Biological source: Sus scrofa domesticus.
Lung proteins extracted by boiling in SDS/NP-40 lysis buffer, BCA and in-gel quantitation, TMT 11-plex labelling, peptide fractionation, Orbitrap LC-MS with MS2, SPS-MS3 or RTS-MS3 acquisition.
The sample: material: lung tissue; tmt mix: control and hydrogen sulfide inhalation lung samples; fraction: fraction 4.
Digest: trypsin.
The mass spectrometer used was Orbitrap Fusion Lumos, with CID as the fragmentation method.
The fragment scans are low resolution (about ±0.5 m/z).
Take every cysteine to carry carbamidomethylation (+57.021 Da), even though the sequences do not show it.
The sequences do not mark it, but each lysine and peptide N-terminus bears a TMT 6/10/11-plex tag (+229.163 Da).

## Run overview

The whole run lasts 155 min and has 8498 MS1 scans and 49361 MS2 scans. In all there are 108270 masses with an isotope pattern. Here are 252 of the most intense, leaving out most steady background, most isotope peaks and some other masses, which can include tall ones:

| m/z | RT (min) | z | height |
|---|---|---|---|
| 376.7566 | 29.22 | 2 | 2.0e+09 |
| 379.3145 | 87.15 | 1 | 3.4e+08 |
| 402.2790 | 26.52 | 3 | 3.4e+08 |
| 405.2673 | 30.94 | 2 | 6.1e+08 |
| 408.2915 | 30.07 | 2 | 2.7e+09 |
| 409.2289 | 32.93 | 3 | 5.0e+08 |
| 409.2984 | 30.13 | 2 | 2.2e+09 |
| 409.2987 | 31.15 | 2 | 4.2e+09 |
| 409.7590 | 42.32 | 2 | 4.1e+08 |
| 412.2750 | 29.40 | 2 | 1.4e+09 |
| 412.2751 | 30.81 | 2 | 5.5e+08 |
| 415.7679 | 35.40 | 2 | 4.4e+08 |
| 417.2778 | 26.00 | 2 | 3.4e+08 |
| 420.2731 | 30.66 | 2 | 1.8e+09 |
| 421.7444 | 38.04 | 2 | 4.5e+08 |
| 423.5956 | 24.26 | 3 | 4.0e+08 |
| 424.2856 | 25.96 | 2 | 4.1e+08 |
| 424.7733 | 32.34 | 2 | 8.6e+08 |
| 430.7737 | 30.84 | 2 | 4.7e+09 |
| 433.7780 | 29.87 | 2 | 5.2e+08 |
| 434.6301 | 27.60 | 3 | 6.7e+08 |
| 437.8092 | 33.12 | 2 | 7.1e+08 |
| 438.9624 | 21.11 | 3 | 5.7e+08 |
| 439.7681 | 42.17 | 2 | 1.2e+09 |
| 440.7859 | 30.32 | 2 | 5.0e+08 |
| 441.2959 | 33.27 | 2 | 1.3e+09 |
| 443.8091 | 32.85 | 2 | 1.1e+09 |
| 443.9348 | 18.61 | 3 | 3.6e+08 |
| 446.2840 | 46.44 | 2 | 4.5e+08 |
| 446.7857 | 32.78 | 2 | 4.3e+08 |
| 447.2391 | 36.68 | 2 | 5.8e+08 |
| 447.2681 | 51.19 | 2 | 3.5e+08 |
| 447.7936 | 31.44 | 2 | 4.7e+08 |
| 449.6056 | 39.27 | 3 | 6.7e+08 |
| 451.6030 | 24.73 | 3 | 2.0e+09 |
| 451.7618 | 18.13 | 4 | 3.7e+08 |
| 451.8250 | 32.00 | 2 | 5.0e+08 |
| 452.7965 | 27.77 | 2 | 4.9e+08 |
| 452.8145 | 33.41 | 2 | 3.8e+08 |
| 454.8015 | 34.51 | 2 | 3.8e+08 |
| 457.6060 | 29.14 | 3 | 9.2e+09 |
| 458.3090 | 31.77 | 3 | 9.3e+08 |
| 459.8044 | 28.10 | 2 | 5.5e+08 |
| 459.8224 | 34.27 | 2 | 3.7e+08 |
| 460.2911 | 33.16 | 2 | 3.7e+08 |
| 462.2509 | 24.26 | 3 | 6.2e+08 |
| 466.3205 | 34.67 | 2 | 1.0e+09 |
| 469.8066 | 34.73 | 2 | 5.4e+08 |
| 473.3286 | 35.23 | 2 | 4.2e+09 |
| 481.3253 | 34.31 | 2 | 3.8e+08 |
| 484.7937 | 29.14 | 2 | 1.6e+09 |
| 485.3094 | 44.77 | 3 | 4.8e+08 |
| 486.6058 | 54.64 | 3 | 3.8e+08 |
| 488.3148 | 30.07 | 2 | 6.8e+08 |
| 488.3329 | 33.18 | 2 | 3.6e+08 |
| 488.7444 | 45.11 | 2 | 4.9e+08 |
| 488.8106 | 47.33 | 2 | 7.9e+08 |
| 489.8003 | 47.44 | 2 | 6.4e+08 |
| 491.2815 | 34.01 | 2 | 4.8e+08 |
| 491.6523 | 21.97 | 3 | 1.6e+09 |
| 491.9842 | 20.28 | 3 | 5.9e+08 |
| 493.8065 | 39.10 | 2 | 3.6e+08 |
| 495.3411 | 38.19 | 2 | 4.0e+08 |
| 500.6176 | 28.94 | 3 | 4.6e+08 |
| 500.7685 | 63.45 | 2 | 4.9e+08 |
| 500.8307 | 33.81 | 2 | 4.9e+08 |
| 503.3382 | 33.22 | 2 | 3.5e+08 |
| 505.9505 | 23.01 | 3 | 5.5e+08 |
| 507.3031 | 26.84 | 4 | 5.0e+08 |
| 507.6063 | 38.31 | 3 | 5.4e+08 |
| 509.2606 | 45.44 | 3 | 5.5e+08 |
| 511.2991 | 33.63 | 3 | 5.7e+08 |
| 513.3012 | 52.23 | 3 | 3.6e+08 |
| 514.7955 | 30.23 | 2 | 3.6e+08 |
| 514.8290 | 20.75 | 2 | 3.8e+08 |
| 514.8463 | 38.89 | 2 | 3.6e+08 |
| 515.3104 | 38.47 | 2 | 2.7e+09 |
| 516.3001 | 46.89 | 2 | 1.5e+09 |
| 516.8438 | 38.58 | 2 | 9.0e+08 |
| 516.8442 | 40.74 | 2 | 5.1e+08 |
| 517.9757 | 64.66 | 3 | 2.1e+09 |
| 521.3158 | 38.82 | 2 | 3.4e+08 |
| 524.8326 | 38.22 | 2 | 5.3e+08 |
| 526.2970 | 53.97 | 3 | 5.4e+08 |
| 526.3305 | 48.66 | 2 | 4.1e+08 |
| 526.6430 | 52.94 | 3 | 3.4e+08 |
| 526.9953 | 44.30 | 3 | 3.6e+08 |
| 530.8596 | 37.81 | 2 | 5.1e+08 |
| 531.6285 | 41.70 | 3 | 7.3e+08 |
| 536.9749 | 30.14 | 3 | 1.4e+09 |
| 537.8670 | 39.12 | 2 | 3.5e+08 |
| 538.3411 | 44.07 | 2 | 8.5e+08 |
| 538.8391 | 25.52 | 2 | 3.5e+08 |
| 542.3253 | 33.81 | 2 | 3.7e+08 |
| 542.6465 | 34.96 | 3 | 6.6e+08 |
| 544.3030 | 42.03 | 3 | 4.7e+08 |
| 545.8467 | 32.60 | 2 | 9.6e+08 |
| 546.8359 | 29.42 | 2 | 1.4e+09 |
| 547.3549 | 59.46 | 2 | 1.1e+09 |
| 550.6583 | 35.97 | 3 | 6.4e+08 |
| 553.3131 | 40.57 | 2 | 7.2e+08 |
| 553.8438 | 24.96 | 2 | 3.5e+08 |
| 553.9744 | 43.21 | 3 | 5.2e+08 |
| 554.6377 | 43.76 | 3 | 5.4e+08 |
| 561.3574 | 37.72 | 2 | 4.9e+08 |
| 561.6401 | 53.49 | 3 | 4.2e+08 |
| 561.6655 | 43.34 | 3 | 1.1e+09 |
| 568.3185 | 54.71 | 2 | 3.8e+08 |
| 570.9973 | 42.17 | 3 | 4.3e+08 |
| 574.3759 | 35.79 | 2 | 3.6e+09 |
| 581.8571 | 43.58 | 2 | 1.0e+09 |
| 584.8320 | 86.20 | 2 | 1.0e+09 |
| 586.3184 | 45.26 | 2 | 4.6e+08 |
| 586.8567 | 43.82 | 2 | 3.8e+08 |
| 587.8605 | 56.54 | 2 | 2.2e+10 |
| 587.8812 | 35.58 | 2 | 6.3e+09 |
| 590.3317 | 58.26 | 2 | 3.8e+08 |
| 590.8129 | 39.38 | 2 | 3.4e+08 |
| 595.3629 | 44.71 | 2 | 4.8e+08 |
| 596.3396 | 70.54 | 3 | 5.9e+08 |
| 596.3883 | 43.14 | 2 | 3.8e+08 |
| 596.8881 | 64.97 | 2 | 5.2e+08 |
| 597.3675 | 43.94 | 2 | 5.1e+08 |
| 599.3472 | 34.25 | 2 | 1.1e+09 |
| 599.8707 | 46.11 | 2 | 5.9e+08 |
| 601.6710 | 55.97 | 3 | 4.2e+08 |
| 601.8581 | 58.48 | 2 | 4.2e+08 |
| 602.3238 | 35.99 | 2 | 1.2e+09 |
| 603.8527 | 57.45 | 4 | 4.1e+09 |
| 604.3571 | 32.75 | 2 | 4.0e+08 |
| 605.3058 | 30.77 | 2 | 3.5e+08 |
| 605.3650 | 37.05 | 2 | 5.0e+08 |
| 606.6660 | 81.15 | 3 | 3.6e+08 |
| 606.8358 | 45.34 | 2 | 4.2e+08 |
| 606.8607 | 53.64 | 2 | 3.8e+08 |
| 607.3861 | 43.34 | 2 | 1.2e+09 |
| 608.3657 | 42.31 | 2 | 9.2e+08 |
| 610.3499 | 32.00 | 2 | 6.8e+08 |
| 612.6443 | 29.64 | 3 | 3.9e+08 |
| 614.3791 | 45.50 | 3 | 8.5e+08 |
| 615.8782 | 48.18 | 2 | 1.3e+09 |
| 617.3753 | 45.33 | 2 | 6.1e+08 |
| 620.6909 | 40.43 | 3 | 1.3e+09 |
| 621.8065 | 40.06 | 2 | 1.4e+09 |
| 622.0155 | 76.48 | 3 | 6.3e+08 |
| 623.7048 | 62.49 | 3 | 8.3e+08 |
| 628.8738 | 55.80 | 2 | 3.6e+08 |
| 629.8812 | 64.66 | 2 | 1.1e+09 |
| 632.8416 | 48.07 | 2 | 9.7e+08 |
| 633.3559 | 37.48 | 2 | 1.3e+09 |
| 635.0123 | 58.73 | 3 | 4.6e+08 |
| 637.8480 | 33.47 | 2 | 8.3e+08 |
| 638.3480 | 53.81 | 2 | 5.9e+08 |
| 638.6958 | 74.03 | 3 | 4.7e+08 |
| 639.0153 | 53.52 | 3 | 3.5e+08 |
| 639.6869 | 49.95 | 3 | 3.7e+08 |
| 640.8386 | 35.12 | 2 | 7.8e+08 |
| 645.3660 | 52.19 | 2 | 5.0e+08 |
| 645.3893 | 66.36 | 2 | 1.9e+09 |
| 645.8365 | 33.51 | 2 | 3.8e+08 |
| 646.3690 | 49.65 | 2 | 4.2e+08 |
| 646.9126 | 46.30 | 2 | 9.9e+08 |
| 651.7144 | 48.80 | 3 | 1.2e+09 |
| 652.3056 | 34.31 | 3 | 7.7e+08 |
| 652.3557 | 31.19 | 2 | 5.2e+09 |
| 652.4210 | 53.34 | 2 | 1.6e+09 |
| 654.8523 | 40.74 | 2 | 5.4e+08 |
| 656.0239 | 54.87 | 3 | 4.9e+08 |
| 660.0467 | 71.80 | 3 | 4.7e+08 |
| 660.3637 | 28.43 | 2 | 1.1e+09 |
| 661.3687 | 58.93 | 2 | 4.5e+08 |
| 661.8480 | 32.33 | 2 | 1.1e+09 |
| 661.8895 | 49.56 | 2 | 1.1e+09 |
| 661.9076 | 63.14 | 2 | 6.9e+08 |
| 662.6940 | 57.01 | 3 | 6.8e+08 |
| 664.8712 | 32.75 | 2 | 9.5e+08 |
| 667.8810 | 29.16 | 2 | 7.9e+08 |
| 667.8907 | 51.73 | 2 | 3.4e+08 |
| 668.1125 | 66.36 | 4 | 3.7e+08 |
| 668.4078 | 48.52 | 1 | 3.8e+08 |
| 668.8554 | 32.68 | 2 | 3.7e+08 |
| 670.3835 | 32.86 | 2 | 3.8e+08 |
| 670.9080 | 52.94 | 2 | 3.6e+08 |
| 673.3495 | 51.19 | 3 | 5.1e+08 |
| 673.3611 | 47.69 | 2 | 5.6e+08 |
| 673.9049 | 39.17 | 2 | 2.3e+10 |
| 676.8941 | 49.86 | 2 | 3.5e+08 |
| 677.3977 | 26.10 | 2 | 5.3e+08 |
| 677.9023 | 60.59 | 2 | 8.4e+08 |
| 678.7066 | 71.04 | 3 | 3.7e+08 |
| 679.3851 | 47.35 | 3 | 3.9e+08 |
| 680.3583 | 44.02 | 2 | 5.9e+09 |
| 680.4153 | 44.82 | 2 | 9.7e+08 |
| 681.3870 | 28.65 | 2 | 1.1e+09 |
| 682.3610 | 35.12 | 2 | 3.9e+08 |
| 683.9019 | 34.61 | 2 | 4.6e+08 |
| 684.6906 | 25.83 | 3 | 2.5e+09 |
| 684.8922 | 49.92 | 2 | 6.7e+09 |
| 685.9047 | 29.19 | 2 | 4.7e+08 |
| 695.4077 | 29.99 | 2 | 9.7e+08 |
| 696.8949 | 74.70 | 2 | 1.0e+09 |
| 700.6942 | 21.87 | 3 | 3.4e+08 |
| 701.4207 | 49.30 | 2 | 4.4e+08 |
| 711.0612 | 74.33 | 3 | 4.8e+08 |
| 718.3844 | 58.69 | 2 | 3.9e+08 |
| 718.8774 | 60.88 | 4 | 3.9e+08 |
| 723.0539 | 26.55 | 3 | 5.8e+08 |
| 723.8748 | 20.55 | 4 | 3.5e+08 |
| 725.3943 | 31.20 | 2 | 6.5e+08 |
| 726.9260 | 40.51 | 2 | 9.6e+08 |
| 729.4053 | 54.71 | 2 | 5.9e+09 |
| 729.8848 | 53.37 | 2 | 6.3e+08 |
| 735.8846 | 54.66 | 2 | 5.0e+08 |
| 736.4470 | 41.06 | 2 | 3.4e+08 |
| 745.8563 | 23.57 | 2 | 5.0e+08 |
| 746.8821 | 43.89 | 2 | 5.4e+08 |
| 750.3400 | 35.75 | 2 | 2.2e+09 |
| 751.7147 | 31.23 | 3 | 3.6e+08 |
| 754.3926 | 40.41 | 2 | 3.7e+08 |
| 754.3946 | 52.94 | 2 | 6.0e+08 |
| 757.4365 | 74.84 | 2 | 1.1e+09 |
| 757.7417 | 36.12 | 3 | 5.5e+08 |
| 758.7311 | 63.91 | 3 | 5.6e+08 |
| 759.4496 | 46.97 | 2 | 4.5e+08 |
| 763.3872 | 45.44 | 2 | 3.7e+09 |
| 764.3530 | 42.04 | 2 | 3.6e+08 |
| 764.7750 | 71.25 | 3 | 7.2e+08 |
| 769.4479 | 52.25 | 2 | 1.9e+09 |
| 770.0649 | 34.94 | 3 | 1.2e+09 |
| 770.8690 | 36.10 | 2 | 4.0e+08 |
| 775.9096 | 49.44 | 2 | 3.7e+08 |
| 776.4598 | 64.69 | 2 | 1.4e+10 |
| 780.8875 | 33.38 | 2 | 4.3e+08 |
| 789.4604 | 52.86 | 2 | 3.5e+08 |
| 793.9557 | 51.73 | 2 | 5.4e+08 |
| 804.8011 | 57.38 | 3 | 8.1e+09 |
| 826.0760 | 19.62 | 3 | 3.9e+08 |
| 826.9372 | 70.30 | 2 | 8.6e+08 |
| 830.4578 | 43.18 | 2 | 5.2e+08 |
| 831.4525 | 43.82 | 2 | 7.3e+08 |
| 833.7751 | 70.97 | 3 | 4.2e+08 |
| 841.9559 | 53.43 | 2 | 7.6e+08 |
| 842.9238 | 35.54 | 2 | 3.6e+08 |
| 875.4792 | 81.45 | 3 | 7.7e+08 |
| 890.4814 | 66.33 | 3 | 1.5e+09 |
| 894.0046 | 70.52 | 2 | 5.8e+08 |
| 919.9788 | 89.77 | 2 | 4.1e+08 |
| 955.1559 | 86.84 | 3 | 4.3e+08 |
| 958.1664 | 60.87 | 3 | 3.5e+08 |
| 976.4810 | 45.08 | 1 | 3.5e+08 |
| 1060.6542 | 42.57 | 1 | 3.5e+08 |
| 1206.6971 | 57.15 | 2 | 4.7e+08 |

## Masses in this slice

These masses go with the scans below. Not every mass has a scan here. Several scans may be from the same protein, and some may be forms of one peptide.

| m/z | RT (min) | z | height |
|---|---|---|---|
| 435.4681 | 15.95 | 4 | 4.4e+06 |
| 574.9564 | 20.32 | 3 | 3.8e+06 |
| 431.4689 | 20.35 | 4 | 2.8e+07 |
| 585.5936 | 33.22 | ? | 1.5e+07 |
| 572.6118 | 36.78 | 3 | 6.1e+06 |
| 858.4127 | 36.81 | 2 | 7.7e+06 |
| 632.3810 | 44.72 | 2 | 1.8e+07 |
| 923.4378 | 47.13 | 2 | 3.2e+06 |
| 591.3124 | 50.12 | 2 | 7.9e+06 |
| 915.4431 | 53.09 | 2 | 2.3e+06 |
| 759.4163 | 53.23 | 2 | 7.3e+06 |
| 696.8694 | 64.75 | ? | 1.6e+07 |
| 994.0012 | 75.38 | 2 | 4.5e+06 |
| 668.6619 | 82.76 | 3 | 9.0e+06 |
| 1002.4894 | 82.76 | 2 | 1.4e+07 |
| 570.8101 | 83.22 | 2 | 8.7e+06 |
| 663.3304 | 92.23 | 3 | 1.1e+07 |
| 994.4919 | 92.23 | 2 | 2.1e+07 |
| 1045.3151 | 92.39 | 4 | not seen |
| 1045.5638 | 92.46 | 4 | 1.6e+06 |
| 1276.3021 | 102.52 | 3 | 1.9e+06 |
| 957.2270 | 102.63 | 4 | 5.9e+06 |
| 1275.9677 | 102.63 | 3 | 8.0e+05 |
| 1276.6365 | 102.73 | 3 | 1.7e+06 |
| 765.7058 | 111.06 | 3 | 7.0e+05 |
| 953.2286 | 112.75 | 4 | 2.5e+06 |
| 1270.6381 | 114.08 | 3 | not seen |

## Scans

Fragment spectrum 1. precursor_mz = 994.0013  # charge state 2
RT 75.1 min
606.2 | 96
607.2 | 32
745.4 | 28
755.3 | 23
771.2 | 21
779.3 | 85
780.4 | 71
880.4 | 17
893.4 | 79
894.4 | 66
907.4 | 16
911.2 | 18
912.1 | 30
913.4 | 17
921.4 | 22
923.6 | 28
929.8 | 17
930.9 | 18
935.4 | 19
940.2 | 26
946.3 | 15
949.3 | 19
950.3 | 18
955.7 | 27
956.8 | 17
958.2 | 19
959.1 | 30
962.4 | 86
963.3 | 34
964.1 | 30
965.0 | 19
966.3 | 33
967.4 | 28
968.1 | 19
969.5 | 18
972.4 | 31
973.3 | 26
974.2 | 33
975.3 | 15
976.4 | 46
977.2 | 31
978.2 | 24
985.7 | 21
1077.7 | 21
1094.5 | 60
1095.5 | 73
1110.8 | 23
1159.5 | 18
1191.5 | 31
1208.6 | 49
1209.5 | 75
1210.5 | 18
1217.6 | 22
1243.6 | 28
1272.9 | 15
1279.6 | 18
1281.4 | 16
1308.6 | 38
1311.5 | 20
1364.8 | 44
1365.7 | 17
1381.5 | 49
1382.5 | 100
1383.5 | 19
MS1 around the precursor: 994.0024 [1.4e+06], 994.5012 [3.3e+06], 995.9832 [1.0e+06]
Best match: FNDATDVTDALGYVTR (prob. 0.70)
Protein: Collagen alpha-1(VI) chain (A0A480QX91), if the peptide is right
Ions assigned: 606.2 is b3, 607.2 is b3 13C, 779.3 is y7, 893.4 is b6, 894.4 is y8, 1094.5 is y10, 1208.6 is b9, 1209.5 is y11, 1210.5 is y11 13C, 1279.6 is b10, 1381.5 is y13

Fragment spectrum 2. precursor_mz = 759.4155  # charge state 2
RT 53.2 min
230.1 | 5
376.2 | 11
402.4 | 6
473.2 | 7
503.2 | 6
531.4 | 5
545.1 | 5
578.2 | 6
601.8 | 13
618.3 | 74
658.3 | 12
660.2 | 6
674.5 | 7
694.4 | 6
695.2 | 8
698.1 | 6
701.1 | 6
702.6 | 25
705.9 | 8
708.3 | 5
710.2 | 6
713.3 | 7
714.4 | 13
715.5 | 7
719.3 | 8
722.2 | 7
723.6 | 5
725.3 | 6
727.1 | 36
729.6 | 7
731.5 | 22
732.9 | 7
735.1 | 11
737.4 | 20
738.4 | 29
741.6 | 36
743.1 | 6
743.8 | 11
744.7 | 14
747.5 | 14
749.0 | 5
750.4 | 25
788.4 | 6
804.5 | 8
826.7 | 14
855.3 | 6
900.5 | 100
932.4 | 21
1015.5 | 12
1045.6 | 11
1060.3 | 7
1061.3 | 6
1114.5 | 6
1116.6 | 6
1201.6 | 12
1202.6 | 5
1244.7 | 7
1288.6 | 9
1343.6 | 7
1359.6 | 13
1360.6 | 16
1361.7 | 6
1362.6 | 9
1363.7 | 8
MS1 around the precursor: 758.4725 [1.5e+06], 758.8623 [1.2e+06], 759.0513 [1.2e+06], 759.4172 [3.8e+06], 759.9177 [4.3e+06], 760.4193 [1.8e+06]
Best match: SSVDWQIAQVR (prob. 0.99)
Protein: Argininosuccinate lyase (A0A8D1NJT9)
Ions assigned: 376.2 is a2, 473.2 is y4, 503.2 is b3, 601.8 is y10++, 618.3 is b4, 714.4 is y6, 715.5 is y6 13C, 750.4 is precursor-H2O++, 804.5 is b5, 900.5 is y7, 932.4 is b6, 1015.5 is y8, 1045.6 is b7, 1114.5 is y9, 1116.6 is b8, 1201.6 is y10, 1202.6 is y10 13C, 1244.7 is b9, 1343.6 is b10

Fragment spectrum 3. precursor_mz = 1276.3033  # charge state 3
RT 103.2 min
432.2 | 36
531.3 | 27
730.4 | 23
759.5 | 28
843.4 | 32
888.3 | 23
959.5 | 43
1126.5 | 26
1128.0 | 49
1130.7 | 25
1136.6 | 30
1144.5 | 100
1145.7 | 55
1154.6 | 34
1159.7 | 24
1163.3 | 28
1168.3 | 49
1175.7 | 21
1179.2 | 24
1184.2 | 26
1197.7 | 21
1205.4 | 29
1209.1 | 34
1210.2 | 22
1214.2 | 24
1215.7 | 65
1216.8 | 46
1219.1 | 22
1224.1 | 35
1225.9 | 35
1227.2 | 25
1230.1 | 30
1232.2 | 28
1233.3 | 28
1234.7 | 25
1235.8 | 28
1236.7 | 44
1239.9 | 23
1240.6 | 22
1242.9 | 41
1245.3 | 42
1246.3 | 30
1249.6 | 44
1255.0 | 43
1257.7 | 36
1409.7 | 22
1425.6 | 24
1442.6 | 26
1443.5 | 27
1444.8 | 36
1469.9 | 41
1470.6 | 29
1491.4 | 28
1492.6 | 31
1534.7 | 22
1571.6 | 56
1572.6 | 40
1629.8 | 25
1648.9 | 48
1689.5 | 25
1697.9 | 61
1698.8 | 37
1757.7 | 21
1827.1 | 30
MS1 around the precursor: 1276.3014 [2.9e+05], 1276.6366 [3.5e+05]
Best match: ASGATILSTLANLEGEETFEASM[Oxidation]LGQAEEVVQER at M+1 (prob. 0.85)
Protein: T-complex protein 1 subunit alpha (A0A8D1D132)
Ions assigned: 432.2 is y3, 531.3 is y4, 730.4 is b6, 759.5 is y6, 843.4 is b7, 888.3 is y7, 959.5 is y8, 1126.5 is y10-H2O, 1128.0 is y20++, 1144.5 is y10, 1145.7 is y10 13C, 1168.3 is b21++, 1197.7 is b11-H2O, 1215.7 is b11, 1216.8 is b11 13C, 1240.6 is y11-NH3 or y22-NH3++, 1257.7 is y11, 1469.9 is b27++, 1492.6 is y27++, 1534.7 is b28++, 1697.9 is b31++

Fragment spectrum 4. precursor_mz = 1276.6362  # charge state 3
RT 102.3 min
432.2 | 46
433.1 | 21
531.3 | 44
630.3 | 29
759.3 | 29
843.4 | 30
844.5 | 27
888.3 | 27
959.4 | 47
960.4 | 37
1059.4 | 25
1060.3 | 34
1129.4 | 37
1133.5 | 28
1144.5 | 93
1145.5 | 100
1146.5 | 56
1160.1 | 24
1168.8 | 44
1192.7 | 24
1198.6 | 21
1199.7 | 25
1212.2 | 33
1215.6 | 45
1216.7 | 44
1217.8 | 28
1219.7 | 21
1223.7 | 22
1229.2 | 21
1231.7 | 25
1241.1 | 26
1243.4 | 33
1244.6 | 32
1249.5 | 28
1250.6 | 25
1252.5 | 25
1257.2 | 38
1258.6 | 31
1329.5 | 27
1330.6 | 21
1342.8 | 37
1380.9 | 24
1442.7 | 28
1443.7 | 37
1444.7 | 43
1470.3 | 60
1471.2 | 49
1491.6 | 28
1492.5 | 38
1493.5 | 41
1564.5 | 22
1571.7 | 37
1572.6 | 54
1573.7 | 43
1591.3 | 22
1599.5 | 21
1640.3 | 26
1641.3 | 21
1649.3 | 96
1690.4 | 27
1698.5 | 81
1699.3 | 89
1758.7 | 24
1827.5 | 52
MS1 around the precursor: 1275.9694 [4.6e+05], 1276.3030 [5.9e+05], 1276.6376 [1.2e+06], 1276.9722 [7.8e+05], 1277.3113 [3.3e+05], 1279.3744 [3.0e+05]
Best match: ASGATILSTLAN[Deamidated]LEGEETFEASM[Oxidation]LGQAEEVVQER at M+1 (prob. 0.65); alternatively ASGATILSTLANLEGEETFEASM[Oxidation]LGQAEEVVQER at M+2 (prob. 0.20)
A deamidated peptide is hard to tell from a heavier isotope of the unmodified one.
Protein: T-complex protein 1 subunit alpha (A0A8D1D132)
Ions assigned, assuming the first: 432.2 is y3, 531.3 is y4, 630.3 is y5, 759.3 is y6, 843.4 is b7, 888.3 is y7, 959.4 is y8, 960.4 is y8 13C, 1059.4 is b19-H2O++, 1133.5 is b20++, 1144.5 is y10, 1168.8 is b21++, 1192.7 is y21++, 1198.6 is b11-NH3, 1212.2 is b22++, 1215.6 is b11, 1249.5 is y22++, 1443.7 is b13, 1470.3 is b27++, 1491.6 is y13, 1492.5 is y27++, 1599.5 is b29++, 1649.3 is b30++, 1698.5 is b31++

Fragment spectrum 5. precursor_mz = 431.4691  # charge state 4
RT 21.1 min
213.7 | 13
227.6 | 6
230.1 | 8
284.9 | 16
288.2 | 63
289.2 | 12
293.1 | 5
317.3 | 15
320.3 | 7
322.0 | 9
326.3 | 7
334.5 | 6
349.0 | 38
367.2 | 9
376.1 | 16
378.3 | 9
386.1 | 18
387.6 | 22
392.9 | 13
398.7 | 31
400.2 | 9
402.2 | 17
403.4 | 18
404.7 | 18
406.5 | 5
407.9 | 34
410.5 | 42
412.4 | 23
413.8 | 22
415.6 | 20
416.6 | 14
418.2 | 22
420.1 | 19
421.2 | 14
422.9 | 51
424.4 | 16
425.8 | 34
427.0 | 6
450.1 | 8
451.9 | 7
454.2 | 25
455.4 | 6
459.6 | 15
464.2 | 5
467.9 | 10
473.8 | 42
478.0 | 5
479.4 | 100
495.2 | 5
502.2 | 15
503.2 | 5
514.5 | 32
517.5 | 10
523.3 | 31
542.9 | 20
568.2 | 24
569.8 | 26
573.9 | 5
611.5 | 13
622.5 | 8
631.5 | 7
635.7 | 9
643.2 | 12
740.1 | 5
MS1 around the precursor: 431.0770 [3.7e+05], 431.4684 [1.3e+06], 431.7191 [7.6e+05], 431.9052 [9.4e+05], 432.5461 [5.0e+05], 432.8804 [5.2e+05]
Best match: SHNQMQEHVDLR (prob. 0.99)
Protein: Collagen alpha-1(VI) chain (A0A480QX91)
Ions assigned: 227.6 is b2++, 284.9 is b3++, 288.2 is y2, 317.3 is b1, 320.3 is y5++, 349.0 is b4++, 386.1 is y3-NH3 or y9+++, 403.4 is y3, 407.9 is b8+++, 454.2 is b2, 455.4 is b2 13C, 479.4 is b10+++, 502.2 is y4, 503.2 is y4 13C, 514.5 is y8++, 542.9 is b7++, 568.2 is b3, 611.5 is b8++, 635.7 is y10++

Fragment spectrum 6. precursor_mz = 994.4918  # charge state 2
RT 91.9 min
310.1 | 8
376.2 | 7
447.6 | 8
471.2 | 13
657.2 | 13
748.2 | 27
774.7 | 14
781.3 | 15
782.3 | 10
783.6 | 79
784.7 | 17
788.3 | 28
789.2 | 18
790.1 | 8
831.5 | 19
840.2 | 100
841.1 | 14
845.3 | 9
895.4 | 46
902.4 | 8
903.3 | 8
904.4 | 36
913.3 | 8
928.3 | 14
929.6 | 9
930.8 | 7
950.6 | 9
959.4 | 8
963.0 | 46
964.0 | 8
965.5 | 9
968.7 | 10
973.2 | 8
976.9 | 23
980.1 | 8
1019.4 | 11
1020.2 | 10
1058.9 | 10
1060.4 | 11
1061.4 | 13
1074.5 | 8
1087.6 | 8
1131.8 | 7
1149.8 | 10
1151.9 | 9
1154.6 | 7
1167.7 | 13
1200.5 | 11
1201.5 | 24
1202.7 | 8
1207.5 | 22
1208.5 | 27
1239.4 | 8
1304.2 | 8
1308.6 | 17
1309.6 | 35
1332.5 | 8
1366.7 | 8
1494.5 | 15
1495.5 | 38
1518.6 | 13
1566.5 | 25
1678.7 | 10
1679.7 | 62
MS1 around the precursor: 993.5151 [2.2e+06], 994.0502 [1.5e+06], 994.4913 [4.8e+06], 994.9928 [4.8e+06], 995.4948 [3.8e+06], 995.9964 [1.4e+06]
Best match: LQWMGGGTFTGEALQY (prob. 0.90)
Protein: Collagen alpha-1(VI) chain (A0A480QX91)
Ions assigned: 310.1 is y2, 471.2 is b2, 657.2 is b3, 781.3 is y7, 788.3 is b4, 789.2 is b4 13C, 845.3 is b5, 902.4 is b6, 928.3 is y8, 959.4 is b7, 1060.4 is b8, 1200.5 is y12, 1207.5 is b9, 1308.6 is b10, 1494.5 is b12, 1678.7 is b14

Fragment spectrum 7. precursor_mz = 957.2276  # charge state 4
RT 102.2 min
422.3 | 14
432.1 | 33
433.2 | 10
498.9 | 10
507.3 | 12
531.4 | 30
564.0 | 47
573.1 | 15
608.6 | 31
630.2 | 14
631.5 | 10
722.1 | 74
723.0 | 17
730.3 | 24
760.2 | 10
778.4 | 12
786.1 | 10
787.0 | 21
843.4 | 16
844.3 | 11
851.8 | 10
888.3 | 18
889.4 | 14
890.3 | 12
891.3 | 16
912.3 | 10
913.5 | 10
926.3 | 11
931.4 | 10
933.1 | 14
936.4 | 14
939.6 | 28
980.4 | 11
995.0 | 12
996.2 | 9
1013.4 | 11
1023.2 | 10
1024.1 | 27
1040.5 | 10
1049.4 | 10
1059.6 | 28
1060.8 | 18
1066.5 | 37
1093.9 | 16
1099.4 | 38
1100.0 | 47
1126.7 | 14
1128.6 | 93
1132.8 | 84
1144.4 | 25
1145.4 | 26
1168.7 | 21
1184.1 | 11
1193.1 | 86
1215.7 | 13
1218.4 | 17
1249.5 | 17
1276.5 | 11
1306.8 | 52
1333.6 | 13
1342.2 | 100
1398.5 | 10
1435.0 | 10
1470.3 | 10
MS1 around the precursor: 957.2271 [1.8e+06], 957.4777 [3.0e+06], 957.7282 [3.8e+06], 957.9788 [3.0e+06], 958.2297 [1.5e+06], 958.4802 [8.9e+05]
Best match: ASGATILSTLANLEGEETFEASM[Oxidation]LGQAEEVVQER (prob. 0.90)
Protein: T-complex protein 1 subunit alpha (A0A8D1D132)
Ions assigned: 432.1 is y3, 433.2 is y3 13C, 630.2 is y5, 730.3 is b6, 843.4 is b7, 844.3 is b7 13C, 888.3 is y7, 995.0 is b18++, 1013.4 is b9-H2O, 1099.4 is y19++, 1132.8 is b20++, 1144.4 is y10, 1215.7 is b11

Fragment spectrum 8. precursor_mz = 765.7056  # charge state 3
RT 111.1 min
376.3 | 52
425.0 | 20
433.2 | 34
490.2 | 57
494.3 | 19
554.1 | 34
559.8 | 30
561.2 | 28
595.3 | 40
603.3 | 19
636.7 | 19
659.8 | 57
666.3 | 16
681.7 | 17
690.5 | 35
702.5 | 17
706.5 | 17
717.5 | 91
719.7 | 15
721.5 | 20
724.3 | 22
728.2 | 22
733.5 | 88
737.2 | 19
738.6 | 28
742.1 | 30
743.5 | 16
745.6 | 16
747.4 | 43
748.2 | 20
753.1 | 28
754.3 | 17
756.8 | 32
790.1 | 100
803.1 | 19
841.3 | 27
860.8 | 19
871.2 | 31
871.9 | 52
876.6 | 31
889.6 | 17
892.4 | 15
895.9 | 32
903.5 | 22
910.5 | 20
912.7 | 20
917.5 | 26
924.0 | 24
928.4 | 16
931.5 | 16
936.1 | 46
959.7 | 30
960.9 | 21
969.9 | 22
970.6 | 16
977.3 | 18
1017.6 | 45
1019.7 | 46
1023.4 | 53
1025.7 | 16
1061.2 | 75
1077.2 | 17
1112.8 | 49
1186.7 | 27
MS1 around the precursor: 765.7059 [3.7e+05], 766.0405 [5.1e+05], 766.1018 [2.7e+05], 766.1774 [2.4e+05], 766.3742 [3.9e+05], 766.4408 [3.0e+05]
Best match: DADPETFLAEFLYEYSR (prob. 0.90)
Protein: Afamin (A0A8D1VCX2)
Ions assigned: 425.0 is y3, 554.1 is y4 or y8++, 559.8 is b8++, 595.3 is b9++, 659.8 is b10++, 717.5 is y5, 719.7 is y11++, 733.5 is b11++, 790.1 is b12++, 871.9 is b13++, 936.1 is b14++, 977.3 is y7, 1017.6 is b15++, 1061.2 is b16++

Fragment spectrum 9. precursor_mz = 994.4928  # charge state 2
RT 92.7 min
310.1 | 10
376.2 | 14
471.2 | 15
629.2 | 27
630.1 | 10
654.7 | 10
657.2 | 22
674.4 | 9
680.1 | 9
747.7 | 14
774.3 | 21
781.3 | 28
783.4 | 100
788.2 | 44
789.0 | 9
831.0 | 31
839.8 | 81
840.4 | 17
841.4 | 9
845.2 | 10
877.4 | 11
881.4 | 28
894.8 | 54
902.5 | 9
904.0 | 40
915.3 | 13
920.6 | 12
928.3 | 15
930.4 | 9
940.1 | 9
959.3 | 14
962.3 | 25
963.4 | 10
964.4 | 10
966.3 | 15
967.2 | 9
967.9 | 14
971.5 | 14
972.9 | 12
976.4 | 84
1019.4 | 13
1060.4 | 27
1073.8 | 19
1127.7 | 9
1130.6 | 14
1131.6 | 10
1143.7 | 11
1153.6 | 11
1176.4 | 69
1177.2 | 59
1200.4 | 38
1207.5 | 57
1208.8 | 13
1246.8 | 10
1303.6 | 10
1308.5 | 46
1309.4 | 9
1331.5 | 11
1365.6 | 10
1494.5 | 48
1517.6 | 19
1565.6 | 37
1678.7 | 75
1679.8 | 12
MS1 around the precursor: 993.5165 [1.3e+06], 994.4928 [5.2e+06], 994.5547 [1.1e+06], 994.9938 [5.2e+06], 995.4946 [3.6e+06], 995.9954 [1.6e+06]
The same precursor as scan 6. Recurring here: scan 6's b9, b10, b12, b14, y2, y7, y8 and y12.
Best match: LQWMGGGTFTGEALQY (prob. 0.99)
Protein: Collagen alpha-1(VI) chain (A0A480QX91)
Ions assigned: 310.1 is y2, 471.2 is b2, 629.2 is a3, 657.2 is b3, 680.1 is y6, 781.3 is y7, 788.2 is b4, 845.2 is b5, 928.3 is y8, 959.3 is b7, 1060.4 is b8, 1200.4 is y12, 1207.5 is b9, 1308.5 is b10, 1309.4 is b10 13C, 1331.5 is y13, 1365.6 is b11, 1494.5 is b12, 1517.6 is y14, 1565.6 is b13, 1678.7 is b14, 1679.8 is b14 13C

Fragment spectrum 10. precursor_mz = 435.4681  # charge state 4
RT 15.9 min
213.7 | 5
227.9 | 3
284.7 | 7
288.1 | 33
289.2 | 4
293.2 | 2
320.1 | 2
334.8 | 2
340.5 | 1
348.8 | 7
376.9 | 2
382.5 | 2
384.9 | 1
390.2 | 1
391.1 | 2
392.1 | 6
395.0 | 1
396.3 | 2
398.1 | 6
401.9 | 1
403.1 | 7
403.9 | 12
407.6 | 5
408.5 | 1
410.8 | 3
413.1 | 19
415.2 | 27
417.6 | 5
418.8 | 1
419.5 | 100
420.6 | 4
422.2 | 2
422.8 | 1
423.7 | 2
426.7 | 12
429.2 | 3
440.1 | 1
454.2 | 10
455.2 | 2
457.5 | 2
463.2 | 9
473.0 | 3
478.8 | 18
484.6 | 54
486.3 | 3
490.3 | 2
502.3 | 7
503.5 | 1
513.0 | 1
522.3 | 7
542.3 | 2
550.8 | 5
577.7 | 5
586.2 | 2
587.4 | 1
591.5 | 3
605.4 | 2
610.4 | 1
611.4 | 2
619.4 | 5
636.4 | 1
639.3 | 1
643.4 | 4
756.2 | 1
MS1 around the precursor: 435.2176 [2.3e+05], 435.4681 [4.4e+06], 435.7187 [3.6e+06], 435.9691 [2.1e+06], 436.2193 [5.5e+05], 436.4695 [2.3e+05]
Against scan 5, the neutral mass is about 16.00 Da heavier. The peaks in common include that scan's b2, y2, y3 and y4. Shifted by that mass, divided by the ion's charge: scan 5's b7++ to 550.8, b8++ to 619.4, b10+++ to 484.6, y10++ to 643.4.
Best match: SHNQM[Oxidation]QEHVDLR (prob. 0.99)
Protein: Collagen alpha-1(VI) chain (A0A480QX91)
Ions assigned: 288.1 is y2, 403.1 is y3, 413.1 is b8+++ or b5-H2O++, 454.2 is b2, 455.2 is b2 13C, 484.6 is b10+++, 486.3 is b6++, 502.3 is y4, 550.8 is b7++, 586.2 is y9++, 619.4 is b8++, 643.4 is y10++

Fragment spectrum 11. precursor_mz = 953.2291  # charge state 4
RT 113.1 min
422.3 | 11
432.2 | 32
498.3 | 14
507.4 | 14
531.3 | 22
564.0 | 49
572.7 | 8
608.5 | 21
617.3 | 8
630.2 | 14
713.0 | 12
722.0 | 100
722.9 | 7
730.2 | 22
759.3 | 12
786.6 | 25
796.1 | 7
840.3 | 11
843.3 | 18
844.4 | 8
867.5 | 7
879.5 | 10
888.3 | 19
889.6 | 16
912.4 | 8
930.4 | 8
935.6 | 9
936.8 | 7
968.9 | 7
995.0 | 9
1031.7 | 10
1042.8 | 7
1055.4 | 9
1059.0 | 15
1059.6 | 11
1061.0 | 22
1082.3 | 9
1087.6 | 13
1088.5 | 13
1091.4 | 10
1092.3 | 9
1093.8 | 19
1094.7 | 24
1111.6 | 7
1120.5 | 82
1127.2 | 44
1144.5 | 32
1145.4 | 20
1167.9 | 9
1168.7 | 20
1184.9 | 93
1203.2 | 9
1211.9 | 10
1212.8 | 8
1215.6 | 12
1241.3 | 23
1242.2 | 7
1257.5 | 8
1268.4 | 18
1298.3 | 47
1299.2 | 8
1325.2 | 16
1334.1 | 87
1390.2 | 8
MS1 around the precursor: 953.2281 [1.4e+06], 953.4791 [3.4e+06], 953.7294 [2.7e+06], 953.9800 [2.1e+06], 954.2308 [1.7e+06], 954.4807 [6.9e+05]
Against scan 7, the neutral mass is about 15.99 Da lighter. Shared peaks include that scan's b6, b7, b11, y3, y5, y7 and y10. Moved by the same mass, divided by the ion's charge: that scan's y19++ to 1091.4.
Best match: ASGATILSTLANLEGEETFEASMLGQAEEVVQER (prob. 0.99)
Protein: T-complex protein 1 subunit alpha (A0A8D1D132)
Ions assigned: 432.2 is y3, 531.3 is y4, 617.3 is b5, 630.2 is y5, 722.0 is b13++, 730.2 is b6, 759.3 is y6, 843.3 is b7, 844.4 is b7 13C, 888.3 is y7, 912.4 is b8-H2O, 930.4 is b8, 1031.7 is b9, 1059.0 is b19-H2O++, 1087.6 is y9, 1091.4 is y19++, 1120.5 is y20++, 1144.5 is y10, 1145.4 is y10 13C, 1167.9 is b21++, 1184.9 is y21++, 1211.9 is b22++, 1215.6 is b11, 1241.3 is y22++, 1257.5 is y11, 1298.3 is y23++, 1334.1 is b24++ or y24++, 1390.2 is y25++

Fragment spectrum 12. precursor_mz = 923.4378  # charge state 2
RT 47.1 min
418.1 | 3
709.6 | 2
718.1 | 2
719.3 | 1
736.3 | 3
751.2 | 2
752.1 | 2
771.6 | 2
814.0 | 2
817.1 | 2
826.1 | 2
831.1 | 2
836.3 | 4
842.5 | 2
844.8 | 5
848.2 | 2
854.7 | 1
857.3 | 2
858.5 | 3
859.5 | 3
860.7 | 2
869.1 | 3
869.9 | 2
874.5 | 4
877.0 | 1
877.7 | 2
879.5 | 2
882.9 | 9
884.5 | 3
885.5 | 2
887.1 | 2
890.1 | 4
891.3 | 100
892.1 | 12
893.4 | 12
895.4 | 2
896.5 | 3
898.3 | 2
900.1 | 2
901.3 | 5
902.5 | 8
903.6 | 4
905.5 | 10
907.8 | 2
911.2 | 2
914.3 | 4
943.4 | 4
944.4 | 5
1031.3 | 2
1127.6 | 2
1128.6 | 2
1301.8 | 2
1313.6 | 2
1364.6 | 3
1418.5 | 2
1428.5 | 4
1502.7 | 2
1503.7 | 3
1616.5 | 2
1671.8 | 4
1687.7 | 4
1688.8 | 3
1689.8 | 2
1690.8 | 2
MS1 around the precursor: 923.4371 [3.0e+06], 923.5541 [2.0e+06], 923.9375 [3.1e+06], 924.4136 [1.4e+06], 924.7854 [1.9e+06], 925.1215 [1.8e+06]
Best match: GTSYLM[Oxidation]MGQVDENR (prob. 0.50); alternatively GTSYLMM[Oxidation]GQVDENR (prob. 0.20)
The doubt is over which residue is modified.
Protein: Procollagen C-endopeptidase enhancer 1 (A0A8D1G8D9), if the peptide is right
Ions assigned, assuming the first: 418.1 is y3, 1313.6 is b10, 1428.5 is b11, 1671.8 is b13

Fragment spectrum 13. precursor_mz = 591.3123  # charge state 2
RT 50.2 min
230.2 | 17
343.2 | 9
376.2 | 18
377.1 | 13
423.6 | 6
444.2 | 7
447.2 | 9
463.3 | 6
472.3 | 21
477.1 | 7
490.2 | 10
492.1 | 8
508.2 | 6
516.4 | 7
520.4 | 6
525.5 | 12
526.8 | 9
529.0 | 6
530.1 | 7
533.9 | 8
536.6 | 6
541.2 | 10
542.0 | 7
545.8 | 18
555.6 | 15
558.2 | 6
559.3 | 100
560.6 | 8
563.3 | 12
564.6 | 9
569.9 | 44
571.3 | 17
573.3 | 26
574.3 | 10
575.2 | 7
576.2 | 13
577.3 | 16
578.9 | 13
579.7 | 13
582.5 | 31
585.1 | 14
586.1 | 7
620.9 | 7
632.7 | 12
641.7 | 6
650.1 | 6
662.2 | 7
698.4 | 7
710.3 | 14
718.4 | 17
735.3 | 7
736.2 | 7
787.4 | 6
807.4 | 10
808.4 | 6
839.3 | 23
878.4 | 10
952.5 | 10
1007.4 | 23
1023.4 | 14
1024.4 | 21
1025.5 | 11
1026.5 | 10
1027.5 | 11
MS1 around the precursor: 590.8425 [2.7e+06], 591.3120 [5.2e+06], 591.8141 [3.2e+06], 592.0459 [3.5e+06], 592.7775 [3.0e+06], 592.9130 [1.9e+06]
Best match: IEVFCER (prob. 0.40); alternatively LEVFCER (prob. 0.40)
Mass alone cannot separate the I and L versions.
Protein: p125 (A0A8D1STI9)
Ions assigned, assuming the first: 343.2 is b1, 444.2 is a2, 472.3 is b2, 571.3 is b3, 582.5 is precursor-H2O++, 710.3 is y5, 718.4 is b4, 839.3 is y6, 878.4 is b5, 1007.4 is b6

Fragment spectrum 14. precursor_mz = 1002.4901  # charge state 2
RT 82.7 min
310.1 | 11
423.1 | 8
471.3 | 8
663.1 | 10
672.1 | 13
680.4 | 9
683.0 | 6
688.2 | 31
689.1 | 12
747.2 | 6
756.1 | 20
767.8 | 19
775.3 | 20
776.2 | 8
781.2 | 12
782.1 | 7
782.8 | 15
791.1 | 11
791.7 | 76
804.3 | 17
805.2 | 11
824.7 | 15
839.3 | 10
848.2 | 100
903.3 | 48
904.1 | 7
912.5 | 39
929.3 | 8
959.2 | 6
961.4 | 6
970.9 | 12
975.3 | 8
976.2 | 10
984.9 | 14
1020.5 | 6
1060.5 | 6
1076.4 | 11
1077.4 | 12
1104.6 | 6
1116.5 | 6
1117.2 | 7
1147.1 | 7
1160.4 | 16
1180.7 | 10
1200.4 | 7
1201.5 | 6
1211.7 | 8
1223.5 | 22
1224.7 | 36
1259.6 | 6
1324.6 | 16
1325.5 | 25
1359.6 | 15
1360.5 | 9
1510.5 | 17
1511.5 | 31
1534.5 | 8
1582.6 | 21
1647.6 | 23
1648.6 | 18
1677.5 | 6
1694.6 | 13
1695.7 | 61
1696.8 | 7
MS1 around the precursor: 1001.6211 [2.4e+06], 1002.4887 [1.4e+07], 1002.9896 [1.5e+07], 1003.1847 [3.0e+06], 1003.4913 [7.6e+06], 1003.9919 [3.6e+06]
Against scan 9, the neutral mass is about 15.99 Da heavier. Recurring here: scan 9's b2, y2, y6, y7 and y12. Shifted by that mass: scan 9's b4 to 804.3, b7 to 975.3, b8 to 1076.4, b9 to 1223.5, b10 to 1324.6.
Best match: LQWM[Oxidation]GGGTFTGEALQY (prob. 0.90)
Protein: Collagen alpha-1(VI) chain (A0A480QX91)
Ions assigned: 310.1 is y2, 423.1 is y3, 471.3 is b2, 663.1 is y6-NH3, 680.4 is y6, 781.2 is y7, 782.1 is y7 13C, 804.3 is b4, 805.2 is b4 13C, 975.3 is b7, 1076.4 is b8, 1200.4 is y12, 1201.5 is y12 13C, 1223.5 is b9, 1324.6 is b10, 1510.5 is b12, 1694.6 is b14

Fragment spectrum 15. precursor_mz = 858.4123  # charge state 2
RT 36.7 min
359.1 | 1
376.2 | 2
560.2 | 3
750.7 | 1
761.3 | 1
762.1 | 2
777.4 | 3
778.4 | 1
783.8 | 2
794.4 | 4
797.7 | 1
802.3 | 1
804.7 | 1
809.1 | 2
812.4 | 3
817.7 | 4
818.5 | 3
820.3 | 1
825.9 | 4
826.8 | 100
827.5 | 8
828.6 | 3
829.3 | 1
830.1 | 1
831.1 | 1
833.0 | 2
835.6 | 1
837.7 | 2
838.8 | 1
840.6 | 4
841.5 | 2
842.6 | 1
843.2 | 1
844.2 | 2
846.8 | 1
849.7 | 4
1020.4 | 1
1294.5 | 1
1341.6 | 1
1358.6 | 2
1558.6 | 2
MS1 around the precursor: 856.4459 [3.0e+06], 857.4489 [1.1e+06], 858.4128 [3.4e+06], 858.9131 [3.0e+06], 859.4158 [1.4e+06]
Best match: ESWEM[Oxidation]SSEEK (prob. 0.90)
Protein: peptidylprolyl isomerase (A0A4X1ULG8)
Ions assigned: 849.7 is precursor-H2O++

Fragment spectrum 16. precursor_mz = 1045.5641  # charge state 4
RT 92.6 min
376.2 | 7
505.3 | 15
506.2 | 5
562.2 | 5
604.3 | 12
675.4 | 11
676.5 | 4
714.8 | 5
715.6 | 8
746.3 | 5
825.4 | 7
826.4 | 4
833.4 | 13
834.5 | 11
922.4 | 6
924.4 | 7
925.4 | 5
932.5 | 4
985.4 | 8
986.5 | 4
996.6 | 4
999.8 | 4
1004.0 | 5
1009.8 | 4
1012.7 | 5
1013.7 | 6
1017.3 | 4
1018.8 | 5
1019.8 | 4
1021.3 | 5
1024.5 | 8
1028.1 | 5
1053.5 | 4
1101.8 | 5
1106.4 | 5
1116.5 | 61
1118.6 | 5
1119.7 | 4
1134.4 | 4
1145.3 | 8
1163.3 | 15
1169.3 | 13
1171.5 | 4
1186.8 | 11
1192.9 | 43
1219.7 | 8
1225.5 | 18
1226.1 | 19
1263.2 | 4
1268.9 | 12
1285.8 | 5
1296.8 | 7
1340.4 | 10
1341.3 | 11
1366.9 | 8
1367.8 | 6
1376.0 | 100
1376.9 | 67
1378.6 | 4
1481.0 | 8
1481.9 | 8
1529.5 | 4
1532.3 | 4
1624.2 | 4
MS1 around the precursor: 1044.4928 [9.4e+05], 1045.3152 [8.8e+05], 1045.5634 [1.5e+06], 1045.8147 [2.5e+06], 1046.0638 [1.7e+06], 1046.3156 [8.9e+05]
Best match: GLQGVGPGSNDETLLSAVASALHTSSAPITGQVSAAVEK at M+1 (prob. 0.85)
Protein: MBD domain-containing protein (A0A8D1UUI5)
Ions assigned: 376.2 is y1, 505.3 is y2, 506.2 is y2 13C, 604.3 is y3, 675.4 is y4, 676.5 is y4 13C, 746.3 is y5, 833.4 is y6, 932.5 is y7, 1118.6 is y21-H2O++, 1296.8 is b25++, 1340.4 is b26++, 1366.9 is b27-H2O++ or b27-NH3++, 1376.0 is b27++, 1481.0 is b29++

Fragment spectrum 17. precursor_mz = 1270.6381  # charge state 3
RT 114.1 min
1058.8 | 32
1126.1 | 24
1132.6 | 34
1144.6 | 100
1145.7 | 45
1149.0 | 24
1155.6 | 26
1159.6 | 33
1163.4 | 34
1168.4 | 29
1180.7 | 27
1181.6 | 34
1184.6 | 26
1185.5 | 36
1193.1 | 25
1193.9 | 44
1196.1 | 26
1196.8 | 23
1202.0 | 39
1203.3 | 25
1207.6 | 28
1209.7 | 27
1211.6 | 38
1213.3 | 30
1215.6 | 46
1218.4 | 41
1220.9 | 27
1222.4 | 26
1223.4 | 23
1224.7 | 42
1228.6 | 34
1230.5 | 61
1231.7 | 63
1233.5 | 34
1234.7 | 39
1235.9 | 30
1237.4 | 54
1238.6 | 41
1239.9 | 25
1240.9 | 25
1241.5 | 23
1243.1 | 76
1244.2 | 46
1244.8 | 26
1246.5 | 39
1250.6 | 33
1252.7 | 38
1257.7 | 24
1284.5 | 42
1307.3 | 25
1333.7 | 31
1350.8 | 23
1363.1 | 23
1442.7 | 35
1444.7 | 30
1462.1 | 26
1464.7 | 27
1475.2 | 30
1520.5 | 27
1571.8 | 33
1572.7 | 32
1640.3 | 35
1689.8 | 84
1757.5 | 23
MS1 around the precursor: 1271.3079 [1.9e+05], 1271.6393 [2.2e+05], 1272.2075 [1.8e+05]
Same neutral mass as scan 11, at another charge. The peaks in common include that scan's b11, b21++, b22++, y11, y21++ and y22++.
Best match: ASGATILSTLANLEGEETFEASMLGQAEEVVQER (prob. 0.60)
Protein: T-complex protein 1 subunit alpha (A0A8D1D132), if the peptide is right
Ions assigned: 1132.6 is b20++, 1144.6 is y10 or b10, 1168.4 is b21++, 1184.6 is y21++, 1211.6 is b22++, 1215.6 is b11, 1241.5 is y22++, 1257.7 is y11, 1333.7 is y24++ or b24++, 1442.7 is b13, 1462.1 is b27++, 1571.8 is b14, 1572.7 is b14 13C, 1640.3 is b30++, 1689.8 is b31++

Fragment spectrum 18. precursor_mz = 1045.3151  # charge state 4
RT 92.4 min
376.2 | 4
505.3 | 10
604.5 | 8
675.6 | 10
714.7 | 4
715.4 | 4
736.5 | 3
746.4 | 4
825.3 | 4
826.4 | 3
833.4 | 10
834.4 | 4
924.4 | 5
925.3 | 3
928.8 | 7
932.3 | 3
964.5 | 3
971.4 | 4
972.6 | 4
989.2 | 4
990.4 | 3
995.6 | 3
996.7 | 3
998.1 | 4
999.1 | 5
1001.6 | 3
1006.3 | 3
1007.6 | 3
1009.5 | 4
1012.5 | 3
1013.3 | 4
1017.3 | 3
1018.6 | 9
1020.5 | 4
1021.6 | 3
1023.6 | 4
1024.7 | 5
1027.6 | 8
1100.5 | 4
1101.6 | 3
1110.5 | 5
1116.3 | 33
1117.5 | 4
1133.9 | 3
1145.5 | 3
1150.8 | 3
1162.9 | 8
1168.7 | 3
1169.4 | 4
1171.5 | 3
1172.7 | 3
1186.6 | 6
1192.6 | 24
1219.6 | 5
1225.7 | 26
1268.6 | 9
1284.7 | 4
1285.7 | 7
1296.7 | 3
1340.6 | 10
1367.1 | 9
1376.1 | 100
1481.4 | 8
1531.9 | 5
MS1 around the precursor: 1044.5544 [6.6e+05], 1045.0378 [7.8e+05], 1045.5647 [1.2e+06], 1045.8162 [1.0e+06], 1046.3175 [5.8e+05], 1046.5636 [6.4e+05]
Best match: GLQGVGPGSNDETLLSAVASALHTSSAPITGQVSAAVEK (prob. 0.90)
Protein: MBD domain-containing protein (A0A8D1UUI5)
Ions assigned: 376.2 is y1, 505.3 is y2, 604.5 is y3, 675.6 is y4, 746.4 is y5, 833.4 is y6, 834.4 is y6 13C, 964.5 is b9-H2O, 1117.5 is y9, 1296.7 is b25++, 1340.6 is b12, 1367.1 is b27-NH3++ or b27-H2O++, 1376.1 is b27++

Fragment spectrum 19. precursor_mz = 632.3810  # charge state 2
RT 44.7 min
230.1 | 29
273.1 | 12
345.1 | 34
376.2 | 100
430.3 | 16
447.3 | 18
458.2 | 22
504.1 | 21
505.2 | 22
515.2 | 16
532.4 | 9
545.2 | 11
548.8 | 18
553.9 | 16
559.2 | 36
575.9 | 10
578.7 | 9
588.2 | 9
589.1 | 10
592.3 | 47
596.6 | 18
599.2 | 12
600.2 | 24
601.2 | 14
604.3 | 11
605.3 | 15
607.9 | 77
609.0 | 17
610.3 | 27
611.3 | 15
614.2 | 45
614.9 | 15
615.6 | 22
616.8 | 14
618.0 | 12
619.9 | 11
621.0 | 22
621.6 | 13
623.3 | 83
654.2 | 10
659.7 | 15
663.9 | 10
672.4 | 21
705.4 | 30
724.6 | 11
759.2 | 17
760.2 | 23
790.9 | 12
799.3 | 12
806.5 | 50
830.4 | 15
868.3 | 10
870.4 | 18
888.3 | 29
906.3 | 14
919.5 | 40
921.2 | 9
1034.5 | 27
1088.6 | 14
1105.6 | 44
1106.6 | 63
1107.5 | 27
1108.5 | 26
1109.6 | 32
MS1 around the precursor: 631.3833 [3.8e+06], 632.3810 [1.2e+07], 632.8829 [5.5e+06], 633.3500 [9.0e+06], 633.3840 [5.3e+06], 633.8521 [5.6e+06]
Best match: DLTLSEK (prob. 0.99)
Protein: Sushi domain-containing protein (CD55, A0A8D1VVP0)
Ions assigned: 345.1 is b1, 376.2 is y1, 430.3 is a2, 458.2 is b2, 505.2 is y2, 559.2 is b3, 592.3 is y3, 623.3 is precursor-H2O++, 672.4 is b4, 705.4 is y4, 806.5 is y5, 870.4 is b6-H2O, 888.3 is b6, 919.5 is y6

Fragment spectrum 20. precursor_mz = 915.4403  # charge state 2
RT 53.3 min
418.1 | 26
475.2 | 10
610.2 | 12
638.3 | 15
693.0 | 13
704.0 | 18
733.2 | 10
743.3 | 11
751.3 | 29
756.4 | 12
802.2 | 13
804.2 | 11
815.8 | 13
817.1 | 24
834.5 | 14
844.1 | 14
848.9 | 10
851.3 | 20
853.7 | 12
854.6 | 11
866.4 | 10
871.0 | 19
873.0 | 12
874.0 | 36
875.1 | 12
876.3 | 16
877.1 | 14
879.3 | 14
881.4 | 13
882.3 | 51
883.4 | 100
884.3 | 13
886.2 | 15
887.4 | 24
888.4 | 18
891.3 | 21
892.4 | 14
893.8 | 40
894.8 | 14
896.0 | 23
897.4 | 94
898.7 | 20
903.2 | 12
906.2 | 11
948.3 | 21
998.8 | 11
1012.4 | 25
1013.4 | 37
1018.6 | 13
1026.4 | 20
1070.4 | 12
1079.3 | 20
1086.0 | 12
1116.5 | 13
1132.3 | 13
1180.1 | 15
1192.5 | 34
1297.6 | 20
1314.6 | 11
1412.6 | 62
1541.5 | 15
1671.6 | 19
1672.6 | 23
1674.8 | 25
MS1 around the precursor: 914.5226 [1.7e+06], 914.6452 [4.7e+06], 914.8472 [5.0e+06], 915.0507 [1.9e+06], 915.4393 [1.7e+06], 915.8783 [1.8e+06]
Best match: GTSYLMMGQVDENR (prob. 0.99)
Protein: Procollagen C-endopeptidase enhancer 1 (A0A8D1G8D9)
Ions assigned: 418.1 is y3, 475.2 is b3, 610.2 is a4, 638.3 is b4, 743.3 is y6-NH3, 751.3 is b5, 882.3 is b6, 948.3 is y8, 1013.4 is b7, 1070.4 is b8, 1079.3 is y9, 1192.5 is y10, 1297.6 is b10, 1412.6 is b11, 1541.5 is b12

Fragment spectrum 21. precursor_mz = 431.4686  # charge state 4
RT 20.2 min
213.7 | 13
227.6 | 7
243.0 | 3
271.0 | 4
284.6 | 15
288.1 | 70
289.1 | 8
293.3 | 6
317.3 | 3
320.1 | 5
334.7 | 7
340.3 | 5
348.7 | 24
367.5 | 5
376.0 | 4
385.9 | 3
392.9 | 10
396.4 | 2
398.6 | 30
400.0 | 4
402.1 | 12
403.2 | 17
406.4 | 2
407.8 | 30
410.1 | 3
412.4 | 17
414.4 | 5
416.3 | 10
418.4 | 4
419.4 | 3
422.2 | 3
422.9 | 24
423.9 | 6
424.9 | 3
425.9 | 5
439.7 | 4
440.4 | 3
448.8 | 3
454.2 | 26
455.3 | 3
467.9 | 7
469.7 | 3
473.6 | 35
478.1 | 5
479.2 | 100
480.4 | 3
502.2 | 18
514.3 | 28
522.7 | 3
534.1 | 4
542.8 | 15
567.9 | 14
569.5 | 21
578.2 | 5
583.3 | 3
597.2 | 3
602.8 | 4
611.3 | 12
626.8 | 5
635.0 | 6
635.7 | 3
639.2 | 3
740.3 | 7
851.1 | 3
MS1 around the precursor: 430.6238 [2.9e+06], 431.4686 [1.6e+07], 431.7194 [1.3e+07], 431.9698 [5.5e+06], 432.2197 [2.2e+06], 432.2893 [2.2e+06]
Same precursor as scan 5. The peaks in common include scan 5's b7++, b8++, b8+++, b10+++, y2, y3, y4 and y8++.
Best match: SHNQMQEHVDLR (prob. 0.99)
Protein: Collagen alpha-1(VI) chain (A0A480QX91)
Ions assigned: 284.6 is b3++, 288.1 is y2, 317.3 is b1, 348.7 is b4++, 403.2 is y3, 407.8 is b8+++, 448.8 is y7++, 454.2 is b2, 455.3 is b2 13C, 479.2 is b10+++, 502.2 is y4, 514.3 is y8++, 542.8 is b7++, 578.2 is y9++, 611.3 is b8++, 639.2 is y5

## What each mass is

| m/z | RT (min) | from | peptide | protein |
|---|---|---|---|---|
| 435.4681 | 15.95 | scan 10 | SHNQM[Oxidation]QEHVDLR | Collagen alpha-1(VI) chain (A0A480QX91) |
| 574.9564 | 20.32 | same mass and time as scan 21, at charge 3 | SHNQMQEHVDLR | Collagen alpha-1(VI) chain (A0A480QX91) |
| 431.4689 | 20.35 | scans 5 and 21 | SHNQMQEHVDLR | Collagen alpha-1(VI) chain (A0A480QX91) |
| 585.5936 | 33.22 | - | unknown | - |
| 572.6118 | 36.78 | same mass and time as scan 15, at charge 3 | ESWEM[Oxidation]SSEEK | peptidylprolyl isomerase (A0A4X1ULG8) |
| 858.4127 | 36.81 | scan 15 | ESWEM[Oxidation]SSEEK | peptidylprolyl isomerase (A0A4X1ULG8) |
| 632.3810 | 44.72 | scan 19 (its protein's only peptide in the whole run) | DLTLSEK | CD55 (rests on one peptide) |
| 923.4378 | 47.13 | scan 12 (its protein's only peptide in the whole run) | GTSYLM[Oxidation]MGQVDENR (only a guess) | Procollagen C-endopeptidase enhancer 1 (A0A8D1G8D9), if the peptide is right (rests on one peptide) |
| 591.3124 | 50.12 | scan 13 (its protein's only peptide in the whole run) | IEVFCER (I or L uncertain) | p125 (A0A8D1STI9) (rests on one peptide) |
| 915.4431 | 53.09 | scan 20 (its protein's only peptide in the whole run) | GTSYLMMGQVDENR | Procollagen C-endopeptidase enhancer 1 (A0A8D1G8D9) (rests on one peptide) |
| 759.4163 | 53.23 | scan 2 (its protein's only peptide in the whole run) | SSVDWQIAQVR | Argininosuccinate lyase (A0A8D1NJT9) (rests on one peptide) |
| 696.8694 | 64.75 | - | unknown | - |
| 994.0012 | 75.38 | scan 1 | FNDATDVTDALGYVTR (uncertain) | Collagen alpha-1(VI) chain (A0A480QX91), if the peptide is right |
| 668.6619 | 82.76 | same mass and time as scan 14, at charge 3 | LQWM[Oxidation]GGGTFTGEALQY | Collagen alpha-1(VI) chain (A0A480QX91) |
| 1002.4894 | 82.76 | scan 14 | LQWM[Oxidation]GGGTFTGEALQY | Collagen alpha-1(VI) chain (A0A480QX91) |
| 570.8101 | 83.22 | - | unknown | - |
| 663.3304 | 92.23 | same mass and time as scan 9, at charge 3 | LQWMGGGTFTGEALQY | Collagen alpha-1(VI) chain (A0A480QX91) |
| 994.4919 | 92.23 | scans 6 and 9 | LQWMGGGTFTGEALQY | Collagen alpha-1(VI) chain (A0A480QX91) |
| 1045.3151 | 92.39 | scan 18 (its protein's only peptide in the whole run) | GLQGVGPGSNDETLLSAVASALHTSSAPITGQVSAAVEK | MBD domain-containing protein (A0A8D1UUI5) (rests on one peptide) |
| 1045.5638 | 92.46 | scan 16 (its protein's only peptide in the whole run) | GLQGVGPGSNDETLLSAVASALHTSSAPITGQVSAAVEK at M+1 | MBD domain-containing protein (A0A8D1UUI5) (rests on one peptide) |
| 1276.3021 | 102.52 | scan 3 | ASGATILSTLANLEGEETFEASM[Oxidation]LGQAEEVVQER at M+1 | T-complex protein 1 subunit alpha (A0A8D1D132) |
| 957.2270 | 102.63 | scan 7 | ASGATILSTLANLEGEETFEASM[Oxidation]LGQAEEVVQER | T-complex protein 1 subunit alpha (A0A8D1D132) |
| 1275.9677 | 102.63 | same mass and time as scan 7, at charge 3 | ASGATILSTLANLEGEETFEASM[Oxidation]LGQAEEVVQER | T-complex protein 1 subunit alpha (A0A8D1D132) |
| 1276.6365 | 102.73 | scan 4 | ASGATILSTLAN[Deamidated]LEGEETFEASM[Oxidation]LGQAEEVVQER at M+1 (uncertain) | T-complex protein 1 subunit alpha (A0A8D1D132) |
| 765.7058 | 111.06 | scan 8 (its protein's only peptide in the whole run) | DADPETFLAEFLYEYSR | Afamin (A0A8D1VCX2) (rests on one peptide) |
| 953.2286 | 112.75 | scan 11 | ASGATILSTLANLEGEETFEASMLGQAEEVVQER | T-complex protein 1 subunit alpha (A0A8D1D132) |
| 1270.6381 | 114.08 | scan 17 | ASGATILSTLANLEGEETFEASMLGQAEEVVQER (uncertain) | T-complex protein 1 subunit alpha (A0A8D1D132), if the peptide is right |

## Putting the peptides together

- Scans 5, 6, 9, 10, 14 and 21: 2 peptides of Collagen alpha-1(VI) chain (A0A480QX91). These scans cover residues 788-799 and 816-831 of its 1149 residues. Scan 1 may belong here too.